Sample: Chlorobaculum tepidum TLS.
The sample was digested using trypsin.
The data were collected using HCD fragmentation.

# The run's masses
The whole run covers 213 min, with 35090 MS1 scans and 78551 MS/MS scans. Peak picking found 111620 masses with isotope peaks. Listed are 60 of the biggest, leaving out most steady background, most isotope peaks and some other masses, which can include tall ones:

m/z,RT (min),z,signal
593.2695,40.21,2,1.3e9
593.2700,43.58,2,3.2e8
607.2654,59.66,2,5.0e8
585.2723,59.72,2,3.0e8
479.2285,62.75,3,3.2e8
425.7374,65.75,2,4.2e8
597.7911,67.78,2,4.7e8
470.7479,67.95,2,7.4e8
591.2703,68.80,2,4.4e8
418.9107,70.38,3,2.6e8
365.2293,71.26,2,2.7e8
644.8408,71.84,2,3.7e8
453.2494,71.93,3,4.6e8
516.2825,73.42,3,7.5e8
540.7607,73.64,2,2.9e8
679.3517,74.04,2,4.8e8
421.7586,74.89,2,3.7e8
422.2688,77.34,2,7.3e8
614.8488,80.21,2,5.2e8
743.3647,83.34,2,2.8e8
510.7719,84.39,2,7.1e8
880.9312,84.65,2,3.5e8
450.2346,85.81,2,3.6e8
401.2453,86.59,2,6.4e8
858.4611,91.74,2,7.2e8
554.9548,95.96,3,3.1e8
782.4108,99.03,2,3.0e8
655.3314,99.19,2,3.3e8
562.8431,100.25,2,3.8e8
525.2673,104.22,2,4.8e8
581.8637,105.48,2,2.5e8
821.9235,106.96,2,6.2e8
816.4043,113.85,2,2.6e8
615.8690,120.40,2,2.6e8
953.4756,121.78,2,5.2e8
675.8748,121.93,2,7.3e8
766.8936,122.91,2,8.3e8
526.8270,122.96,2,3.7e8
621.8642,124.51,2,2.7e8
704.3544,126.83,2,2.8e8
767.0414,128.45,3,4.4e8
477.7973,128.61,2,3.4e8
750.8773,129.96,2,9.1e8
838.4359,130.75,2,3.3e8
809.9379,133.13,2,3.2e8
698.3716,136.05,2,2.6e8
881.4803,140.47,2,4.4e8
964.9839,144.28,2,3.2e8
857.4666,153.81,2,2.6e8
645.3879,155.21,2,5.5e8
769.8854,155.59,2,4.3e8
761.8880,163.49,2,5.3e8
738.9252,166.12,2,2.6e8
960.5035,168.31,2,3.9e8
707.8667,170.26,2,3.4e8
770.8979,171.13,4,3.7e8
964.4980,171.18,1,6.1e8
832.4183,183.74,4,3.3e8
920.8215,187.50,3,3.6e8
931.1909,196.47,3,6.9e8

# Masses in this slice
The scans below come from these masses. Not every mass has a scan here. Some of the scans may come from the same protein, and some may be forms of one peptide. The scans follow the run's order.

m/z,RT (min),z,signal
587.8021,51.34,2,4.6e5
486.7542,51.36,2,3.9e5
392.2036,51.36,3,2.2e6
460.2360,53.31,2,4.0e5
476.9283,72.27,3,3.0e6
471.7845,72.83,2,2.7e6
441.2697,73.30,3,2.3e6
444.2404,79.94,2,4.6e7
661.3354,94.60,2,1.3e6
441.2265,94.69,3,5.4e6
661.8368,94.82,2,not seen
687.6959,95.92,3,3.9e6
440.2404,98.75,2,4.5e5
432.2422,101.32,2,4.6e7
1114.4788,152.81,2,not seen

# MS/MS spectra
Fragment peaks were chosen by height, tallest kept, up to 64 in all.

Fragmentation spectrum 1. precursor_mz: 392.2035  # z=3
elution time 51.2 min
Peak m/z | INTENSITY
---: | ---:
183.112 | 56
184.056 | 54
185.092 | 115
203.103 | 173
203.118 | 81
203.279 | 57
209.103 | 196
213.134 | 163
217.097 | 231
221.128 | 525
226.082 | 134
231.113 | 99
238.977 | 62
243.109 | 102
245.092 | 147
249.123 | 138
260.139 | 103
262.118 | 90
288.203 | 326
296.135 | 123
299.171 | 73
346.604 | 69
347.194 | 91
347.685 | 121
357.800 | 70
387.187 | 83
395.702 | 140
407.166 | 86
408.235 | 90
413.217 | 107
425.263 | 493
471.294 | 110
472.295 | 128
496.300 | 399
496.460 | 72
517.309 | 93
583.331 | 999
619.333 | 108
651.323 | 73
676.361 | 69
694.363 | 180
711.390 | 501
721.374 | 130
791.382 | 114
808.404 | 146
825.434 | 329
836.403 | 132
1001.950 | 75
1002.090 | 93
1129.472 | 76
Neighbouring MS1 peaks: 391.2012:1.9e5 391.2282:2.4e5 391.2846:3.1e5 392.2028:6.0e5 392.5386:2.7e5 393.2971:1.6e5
Best hit: TTFNQSAHIR
Assignment confidence: confident, 99%
Could also be: -
Annotated peaks: 185.092 (b2-H2O), 203.103 (b2), 209.103 (int(AH)), 213.134 (y3^2), 221.128 (int(TF-CO)), 231.113 (int(TF-H2O)), 243.109 (int(NQ)), 249.123 (int(TF)), 262.118 (int(FN)), 288.203 (y2), 296.135 (int(SAH)), 347.194 (y6-H2O^2), 347.685 (y6-NH3^2), 408.235 (y3-NH3), 413.217 (y7^2), 425.263 (y3), 496.300 (y4), 583.331 (y5), 694.363 (y6-NH3), 711.390 (y6), 808.404 (y7-NH3), 825.434 (y7)

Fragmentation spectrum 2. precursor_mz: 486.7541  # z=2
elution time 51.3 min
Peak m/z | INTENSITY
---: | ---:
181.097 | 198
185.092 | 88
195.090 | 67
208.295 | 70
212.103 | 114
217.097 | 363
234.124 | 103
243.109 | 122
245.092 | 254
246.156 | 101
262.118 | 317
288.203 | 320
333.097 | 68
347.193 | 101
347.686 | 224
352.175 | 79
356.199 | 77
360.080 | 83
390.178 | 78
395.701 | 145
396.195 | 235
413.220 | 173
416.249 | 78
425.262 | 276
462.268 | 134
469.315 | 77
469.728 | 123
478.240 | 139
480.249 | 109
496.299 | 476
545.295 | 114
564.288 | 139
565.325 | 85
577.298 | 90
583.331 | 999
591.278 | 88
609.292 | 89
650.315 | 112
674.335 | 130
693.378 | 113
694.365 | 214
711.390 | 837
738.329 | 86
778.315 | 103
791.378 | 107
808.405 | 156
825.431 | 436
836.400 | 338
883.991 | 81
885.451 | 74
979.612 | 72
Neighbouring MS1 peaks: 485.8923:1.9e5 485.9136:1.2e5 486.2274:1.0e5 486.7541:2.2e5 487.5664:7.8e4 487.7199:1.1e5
Relative to scan 1, this peptide measures about 202.10 Da lighter. The two peak together, so the shorter may have broken off the longer in the ion source. Shared peaks include scan 1's y2, y3, y4, y5, y6, y7 and y7^2.
Best hit: FNQSAHIR
Assignment confidence: confident, 99%
Could also be: -
Annotated peaks: 234.124 (a2), 243.109 (int(NQ)), 245.092 (b2-NH3), 262.118 (b2), 288.203 (y2), 347.193 (y6-H2O^2), 347.686 (y6-NH3^2), 356.199 (y6^2), 390.178 (b3), 413.220 (y7^2), 425.262 (y3), 478.240 (p-NH3^2), 496.299 (y4), 565.325 (y5-H2O), 583.331 (y5), 693.378 (y6-H2O), 694.365 (y6-NH3), 711.390 (y6), 808.405 (y7-NH3), 825.431 (y7)

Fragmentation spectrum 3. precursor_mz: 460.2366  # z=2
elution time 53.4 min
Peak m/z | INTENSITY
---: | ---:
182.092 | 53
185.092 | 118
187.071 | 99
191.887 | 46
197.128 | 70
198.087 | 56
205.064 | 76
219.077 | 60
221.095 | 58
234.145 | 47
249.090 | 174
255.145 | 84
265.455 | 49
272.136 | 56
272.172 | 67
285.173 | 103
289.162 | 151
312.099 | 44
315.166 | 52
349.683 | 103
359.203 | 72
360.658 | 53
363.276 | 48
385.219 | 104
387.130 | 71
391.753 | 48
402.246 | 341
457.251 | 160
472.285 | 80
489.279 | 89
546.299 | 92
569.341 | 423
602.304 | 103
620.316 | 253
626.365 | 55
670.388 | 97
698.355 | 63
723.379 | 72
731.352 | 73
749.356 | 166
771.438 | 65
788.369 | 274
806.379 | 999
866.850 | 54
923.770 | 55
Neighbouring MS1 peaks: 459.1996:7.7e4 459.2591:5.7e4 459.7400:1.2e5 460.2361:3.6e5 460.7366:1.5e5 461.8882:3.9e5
Best hit: IGEW(+31.99)INR
Assignment confidence: probable, 90%
Could also be: -
Annotated peaks: 187.071 (int(GE)), 272.136 (y2-NH3), 289.162 (y2), 385.219 (y3-NH3), 402.246 (y3), 602.304 (y4-H2O), 620.316 (y4), 731.352 (y5-H2O), 749.356 (y5), 788.369 (y6-H2O), 806.379 (y6)

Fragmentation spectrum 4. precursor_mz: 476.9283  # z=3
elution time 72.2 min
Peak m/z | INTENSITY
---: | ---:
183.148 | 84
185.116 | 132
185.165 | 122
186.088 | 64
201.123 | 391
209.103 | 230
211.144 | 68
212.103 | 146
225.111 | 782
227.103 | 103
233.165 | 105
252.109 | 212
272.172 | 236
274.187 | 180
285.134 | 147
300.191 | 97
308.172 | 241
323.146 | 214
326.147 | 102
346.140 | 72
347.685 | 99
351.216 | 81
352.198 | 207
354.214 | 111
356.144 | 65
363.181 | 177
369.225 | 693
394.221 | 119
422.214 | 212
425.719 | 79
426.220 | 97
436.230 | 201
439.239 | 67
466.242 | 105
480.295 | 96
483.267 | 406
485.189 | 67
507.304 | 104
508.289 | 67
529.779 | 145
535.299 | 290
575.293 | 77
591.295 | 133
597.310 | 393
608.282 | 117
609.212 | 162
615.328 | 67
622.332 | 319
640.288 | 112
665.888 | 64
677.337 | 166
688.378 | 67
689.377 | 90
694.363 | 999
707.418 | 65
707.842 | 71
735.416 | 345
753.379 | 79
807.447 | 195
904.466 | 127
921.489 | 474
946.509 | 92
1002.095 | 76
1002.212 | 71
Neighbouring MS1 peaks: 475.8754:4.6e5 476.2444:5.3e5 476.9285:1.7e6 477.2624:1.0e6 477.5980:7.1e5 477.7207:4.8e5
Best hit: SLVAHNLPNNPPR
Assignment confidence: confident, 99%
Could also be: -
Annotated peaks: 183.148 (int(LP-CO)), 185.116 (y3^2), 201.123 (b2), 209.103 (int(AH)), 211.144 (int(LP)), 212.103 (int(PN)), 252.109 (int(HN)), 272.172 (y2), 300.191 (b3), 308.172 (int(VAH)), 323.146 (int(AHN)), 326.147 (int(PNN)), 347.685 (y6^2), 351.216 (y3-H2O), 352.198 (y3-NH3), 369.225 (y3), 422.214 (int(VAHN)), 436.230 (int(AHNL)), 466.242 (y4-NH3), 480.295 (a5), 483.267 (y4), 508.289 (b5), 529.779 (y9^2), 597.310 (y5), 622.332 (b6), 677.337 (y6-NH3), 694.363 (y6), 707.418 (a7), 735.416 (b7), 807.447 (y7), 904.466 (y8-NH3), 921.489 (y8), 946.509 (b9)

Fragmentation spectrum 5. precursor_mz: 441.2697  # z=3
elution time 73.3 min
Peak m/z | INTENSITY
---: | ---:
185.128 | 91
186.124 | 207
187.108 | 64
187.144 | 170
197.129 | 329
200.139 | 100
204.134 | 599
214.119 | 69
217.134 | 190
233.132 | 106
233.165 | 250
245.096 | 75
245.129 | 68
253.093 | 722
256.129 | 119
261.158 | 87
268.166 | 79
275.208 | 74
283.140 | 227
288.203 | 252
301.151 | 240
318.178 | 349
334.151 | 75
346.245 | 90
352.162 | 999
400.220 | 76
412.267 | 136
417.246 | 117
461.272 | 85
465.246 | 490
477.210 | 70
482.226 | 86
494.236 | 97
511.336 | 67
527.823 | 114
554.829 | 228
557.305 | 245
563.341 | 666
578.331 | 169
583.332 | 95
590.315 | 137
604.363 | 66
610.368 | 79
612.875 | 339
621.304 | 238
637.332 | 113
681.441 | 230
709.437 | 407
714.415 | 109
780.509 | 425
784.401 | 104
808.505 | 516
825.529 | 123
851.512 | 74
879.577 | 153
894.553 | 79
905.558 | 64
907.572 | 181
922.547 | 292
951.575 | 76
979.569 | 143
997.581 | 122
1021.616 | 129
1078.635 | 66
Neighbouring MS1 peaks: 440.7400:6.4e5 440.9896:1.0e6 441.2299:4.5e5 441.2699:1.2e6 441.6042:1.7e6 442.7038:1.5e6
Best hit: PVAAIRPTVVNGK
Assignment confidence: confident, 99%
Could also be: -
Annotated peaks: 186.124 (y2-H2O), 187.108 (y2-NH3), 197.129 (b2), 204.134 (y2), 268.166 (b3), 301.151 (y3-NH3), 318.178 (y3), 400.220 (y4-NH3), 412.267 (int(AAIR)), 417.246 (y4), 527.823 (y10^2), 554.829 (y11-NH3^2), 563.341 (y11^2), 604.363 (y12-NH3^2), 612.875 (y12^2), 714.415 (y7), 905.558 (b9)

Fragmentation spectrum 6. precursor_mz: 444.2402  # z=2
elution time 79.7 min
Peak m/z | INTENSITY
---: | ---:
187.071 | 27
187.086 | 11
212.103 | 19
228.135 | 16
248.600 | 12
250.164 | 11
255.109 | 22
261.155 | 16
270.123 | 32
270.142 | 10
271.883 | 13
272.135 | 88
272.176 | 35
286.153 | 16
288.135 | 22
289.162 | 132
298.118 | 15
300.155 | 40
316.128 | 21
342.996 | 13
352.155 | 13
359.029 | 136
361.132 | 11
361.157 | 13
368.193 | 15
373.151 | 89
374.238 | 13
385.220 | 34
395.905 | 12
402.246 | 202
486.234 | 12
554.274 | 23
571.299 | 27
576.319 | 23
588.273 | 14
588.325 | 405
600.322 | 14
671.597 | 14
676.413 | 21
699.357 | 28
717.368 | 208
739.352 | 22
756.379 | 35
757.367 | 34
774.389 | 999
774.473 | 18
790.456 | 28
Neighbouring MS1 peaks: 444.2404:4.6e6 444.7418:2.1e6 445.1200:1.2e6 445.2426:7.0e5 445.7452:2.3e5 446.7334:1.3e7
Relative to scan 3, this peptide measures about 31.99 Da lighter. The peaks in common include scan 3's y2 and y3. Moved by the same mass: scan 3's y4 to 588.325, y5 to 717.368, y6 to 774.389.
Best hit: IGEWINR
Assignment confidence: confident, 99%
Could also be: -
Annotated peaks: 187.071 (int(GE)), 228.135 (int(IN)), 272.135 (y2-NH3), 286.153 (y4-NH3^2), 288.135 (int(EW-CO)), 289.162 (y2), 298.118 (int(EW-H2O)), 300.155 (b3), 316.128 (int(EW)), 373.151 (int(GEW)), 385.220 (y3-NH3), 402.246 (y3), 486.234 (b4), 571.299 (y4-NH3), 588.325 (y4), 699.357 (y5-H2O), 717.368 (y5), 756.379 (y6-H2O), 757.367 (y6-NH3), 774.389 (y6)

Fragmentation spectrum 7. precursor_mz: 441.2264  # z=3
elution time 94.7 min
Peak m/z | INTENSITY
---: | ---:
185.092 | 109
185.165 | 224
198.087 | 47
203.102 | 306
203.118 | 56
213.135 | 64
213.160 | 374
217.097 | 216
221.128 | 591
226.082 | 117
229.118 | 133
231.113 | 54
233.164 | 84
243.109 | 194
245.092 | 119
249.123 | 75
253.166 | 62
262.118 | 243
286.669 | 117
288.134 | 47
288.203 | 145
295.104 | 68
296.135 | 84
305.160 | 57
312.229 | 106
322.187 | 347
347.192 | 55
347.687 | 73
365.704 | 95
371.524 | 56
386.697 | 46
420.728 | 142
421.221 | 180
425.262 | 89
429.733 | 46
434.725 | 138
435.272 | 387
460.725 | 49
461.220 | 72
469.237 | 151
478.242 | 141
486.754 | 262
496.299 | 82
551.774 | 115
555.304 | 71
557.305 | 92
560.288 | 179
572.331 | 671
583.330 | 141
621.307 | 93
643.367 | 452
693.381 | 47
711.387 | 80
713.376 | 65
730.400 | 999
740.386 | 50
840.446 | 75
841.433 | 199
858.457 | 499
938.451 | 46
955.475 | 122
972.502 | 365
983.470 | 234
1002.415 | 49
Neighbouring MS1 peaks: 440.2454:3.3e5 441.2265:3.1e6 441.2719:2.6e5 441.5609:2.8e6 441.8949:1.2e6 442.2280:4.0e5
Compared with scan 1, the neutral mass is about 147.07 Da heavier. Recurring here: scan 1's b2. Shifted by that mass, divided by the ion's charge: scan 1's y2 to 435.272 (y3 here), y3 to 572.331 (y4 here), y3^2 to 286.669 (y4^2 here), y4 to 643.367 (y5 here), y5 to 730.400 (y6 here).
Best hit: TTFNQSAHIRF
Assignment confidence: confident, 99%
Could also be: -
Annotated peaks: 185.092 (b2-H2O), 203.102 (b2), 221.128 (int(TF-CO)), 231.113 (int(TF-H2O)), 243.109 (int(NQ)), 249.123 (int(TF)), 262.118 (int(FN)), 286.669 (y4^2), 296.135 (int(SAH)), 305.160 (y2-NH3), 322.187 (y2), 365.704 (y6^2), 420.728 (y7-H2O^2), 421.221 (y7-NH3^2), 429.733 (y7^2), 435.272 (y3), 478.242 (y8-NH3^2), 486.754 (y8^2), 551.774 (y9-NH3^2), 555.304 (y4-NH3), 560.288 (y9^2), 572.331 (y4), 643.367 (y5), 713.376 (y6-NH3), 730.400 (y6), 840.446 (y7-H2O), 841.433 (y7-NH3), 858.457 (y7), 955.475 (y8-NH3), 972.502 (y8)

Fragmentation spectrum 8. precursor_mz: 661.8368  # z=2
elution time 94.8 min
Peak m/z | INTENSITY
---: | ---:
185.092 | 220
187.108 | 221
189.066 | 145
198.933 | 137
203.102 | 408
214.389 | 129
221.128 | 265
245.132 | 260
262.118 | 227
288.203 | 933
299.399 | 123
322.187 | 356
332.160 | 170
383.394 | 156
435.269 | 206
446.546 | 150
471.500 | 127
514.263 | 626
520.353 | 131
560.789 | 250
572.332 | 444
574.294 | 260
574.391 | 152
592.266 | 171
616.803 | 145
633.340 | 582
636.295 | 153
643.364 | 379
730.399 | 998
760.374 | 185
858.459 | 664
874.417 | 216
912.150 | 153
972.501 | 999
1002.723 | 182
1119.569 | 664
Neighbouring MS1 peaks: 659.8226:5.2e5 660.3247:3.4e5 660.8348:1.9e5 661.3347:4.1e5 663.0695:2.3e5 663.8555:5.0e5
Best hit: TTFNQSAHIRF isolated at M+1
Assignment confidence: confident, 99%
Could also be: -
Annotated peaks: 185.092 (b2-H2O), 203.102 (b2), 262.118 (int(FN)), 322.187 (y2), 332.160 (b3-H2O), 435.269 (y3), 572.332 (y4), 592.266 (b5), 643.364 (y5), 730.399 (y6), 858.459 (y7), 972.501 (y8), 1119.569 (y9)

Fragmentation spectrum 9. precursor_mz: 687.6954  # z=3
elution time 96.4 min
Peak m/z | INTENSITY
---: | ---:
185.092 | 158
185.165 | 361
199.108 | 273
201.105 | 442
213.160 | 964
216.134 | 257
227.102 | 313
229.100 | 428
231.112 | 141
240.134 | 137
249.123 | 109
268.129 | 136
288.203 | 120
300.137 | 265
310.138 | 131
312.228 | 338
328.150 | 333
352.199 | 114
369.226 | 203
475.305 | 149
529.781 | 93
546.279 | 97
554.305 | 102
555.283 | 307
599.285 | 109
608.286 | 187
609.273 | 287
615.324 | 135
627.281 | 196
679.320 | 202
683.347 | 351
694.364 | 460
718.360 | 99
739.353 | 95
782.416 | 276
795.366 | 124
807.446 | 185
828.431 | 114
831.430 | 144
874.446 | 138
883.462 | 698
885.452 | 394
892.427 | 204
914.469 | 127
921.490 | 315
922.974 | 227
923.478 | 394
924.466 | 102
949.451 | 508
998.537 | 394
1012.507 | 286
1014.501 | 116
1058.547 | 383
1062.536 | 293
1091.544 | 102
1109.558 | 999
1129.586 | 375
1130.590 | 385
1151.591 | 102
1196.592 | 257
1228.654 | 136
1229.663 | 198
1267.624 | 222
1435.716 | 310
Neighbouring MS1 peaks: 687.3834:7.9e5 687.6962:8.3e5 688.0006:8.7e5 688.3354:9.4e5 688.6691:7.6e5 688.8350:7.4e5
Best hit: SKPSTMSLVAHNLPNNPPR isolated at M+1
Assignment confidence: confident, 99%
Could also be: -
Annotated peaks: 199.108 (b2-NH3), 216.134 (b2), 352.199 (y3-NH3), 369.226 (y3), 529.781 (y9^2), 694.364 (y6), 807.446 (y7), 874.446 (y16^2), 914.469 (b9-NH3), 921.490 (y8), 922.974 (y17^2), 923.478 (y17^2 iso1), 1058.547 (y9), 1129.586 (y10), 1130.590 (y10 iso1), 1228.654 (y11), 1229.663 (y11 iso1)

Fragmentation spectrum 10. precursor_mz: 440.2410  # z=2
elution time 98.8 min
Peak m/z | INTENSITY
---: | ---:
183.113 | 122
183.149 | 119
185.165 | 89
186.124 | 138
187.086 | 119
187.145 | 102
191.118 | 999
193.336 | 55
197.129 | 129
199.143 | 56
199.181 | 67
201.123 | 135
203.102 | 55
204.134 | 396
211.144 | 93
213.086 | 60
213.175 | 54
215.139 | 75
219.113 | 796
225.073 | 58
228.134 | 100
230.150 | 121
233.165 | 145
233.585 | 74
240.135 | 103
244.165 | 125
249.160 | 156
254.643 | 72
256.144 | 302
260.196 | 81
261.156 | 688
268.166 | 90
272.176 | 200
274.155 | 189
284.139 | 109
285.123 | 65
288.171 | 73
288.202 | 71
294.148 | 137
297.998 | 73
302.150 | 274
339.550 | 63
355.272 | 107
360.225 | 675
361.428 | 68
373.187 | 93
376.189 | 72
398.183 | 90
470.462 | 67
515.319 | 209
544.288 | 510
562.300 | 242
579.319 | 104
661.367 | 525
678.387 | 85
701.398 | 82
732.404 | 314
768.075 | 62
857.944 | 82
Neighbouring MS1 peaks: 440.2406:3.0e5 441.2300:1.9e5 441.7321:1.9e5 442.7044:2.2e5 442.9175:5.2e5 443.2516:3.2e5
Best hit: FAVW(+15.99)VGGK
Assignment confidence: probable, 90%
Could also be: -
Annotated peaks: 186.124 (y2-H2O), 191.118 (a2), 204.134 (y2), 219.113 (b2), 261.156 (y3), 274.155 (int(VW(+15.99)-CO)), 302.150 (int(VW(+15.99))), 360.225 (y4), 373.187 (int(AVW(+15.99))), 562.300 (y5), 661.367 (y6), 732.404 (y7)

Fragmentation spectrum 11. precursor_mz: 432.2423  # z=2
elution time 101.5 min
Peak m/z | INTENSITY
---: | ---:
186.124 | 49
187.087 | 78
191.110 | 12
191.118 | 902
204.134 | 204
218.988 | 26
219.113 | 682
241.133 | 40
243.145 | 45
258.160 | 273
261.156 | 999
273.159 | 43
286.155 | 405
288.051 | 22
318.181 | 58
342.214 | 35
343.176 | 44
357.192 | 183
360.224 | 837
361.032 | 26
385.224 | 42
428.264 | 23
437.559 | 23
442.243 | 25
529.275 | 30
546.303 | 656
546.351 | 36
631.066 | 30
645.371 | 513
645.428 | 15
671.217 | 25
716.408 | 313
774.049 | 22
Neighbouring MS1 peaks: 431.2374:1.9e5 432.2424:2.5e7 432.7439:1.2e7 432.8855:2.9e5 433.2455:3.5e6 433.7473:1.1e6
Against scan 10, the neutral mass is about 16.00 Da lighter. Recurring here: that scan's b2, y2, y3 and y4. Shifted by that mass: scan 10's y5 to 546.303, y6 to 645.371, y7 to 716.408.
Best hit: FAVWVGGK
Assignment confidence: confident, 99%
Could also be: -
Annotated peaks: 186.124 (y2-H2O), 191.118 (a2), 204.134 (y2), 219.113 (b2), 243.145 (y3-H2O), 258.160 (int(VW-CO)), 261.156 (y3), 286.155 (int(VW)), 318.181 (b3), 342.214 (y4-H2O), 343.176 (int(WVG)), 357.192 (int(AVW)), 360.224 (y4), 385.224 (int(VWV)), 442.243 (int(VWVG)), 529.275 (y5-NH3), 546.303 (y5), 645.371 (y6), 716.408 (y7)

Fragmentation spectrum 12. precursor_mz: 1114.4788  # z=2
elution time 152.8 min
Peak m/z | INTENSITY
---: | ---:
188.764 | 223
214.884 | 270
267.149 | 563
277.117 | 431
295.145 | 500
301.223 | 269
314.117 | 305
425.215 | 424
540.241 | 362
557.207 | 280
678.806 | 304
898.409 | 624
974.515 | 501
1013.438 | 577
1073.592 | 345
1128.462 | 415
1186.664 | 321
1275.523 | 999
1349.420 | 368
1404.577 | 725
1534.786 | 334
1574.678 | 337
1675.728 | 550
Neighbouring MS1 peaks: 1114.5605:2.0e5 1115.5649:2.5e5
Best hit: FFEETGLEFDDNMIDSYR
Assignment confidence: confident, 99%
Could also be: -
Annotated peaks: 267.149 (a2), 277.117 (int(FE)), 295.145 (b2), 425.215 (y3), 540.241 (y4), 898.409 (y7), 1013.438 (y8), 1128.462 (y9), 1275.523 (y10), 1404.577 (y11), 1574.678 (y13), 1675.728 (y14)

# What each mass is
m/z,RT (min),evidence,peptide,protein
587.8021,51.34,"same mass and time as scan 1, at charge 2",TTFNQSAHIR,dsrB-1
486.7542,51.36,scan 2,FNQSAHIR,dsrB-1
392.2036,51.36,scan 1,TTFNQSAHIR,dsrB-1
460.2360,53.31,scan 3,IGEW(+31.99)INR,dsrB-1
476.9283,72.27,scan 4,SLVAHNLPNNPPR,dsrB-1
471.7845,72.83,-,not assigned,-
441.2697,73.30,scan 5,PVAAIRPTVVNGK,dsrB-1
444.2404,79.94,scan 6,IGEWINR,dsrB-1
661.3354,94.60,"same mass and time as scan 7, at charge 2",TTFNQSAHIRF,dsrB-1
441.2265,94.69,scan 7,TTFNQSAHIRF,dsrB-1
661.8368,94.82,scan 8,TTFNQSAHIRF isolated at M+1,dsrB-1
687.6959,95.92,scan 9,SKPSTMSLVAHNLPNNPPR isolated at M+1,dsrB-1
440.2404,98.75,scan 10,FAVW(+15.99)VGGK,dsrB-1
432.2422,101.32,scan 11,FAVWVGGK,dsrB-1
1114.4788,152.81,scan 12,FFEETGLEFDDNMIDSYR,dsrB-1

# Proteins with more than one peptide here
- Scans 1, 2, 3, 4, 5, 6, 7, 8, 9, 10, 11 and 12: 9 peptides of Sulfite reductase, dissimilatory-type, beta subunit (dsrB-1, Q8KE39). These scans cover residues 215-227, 260-267, 273-291, 316-322, 328-345 and 349-359 of its 359 residues.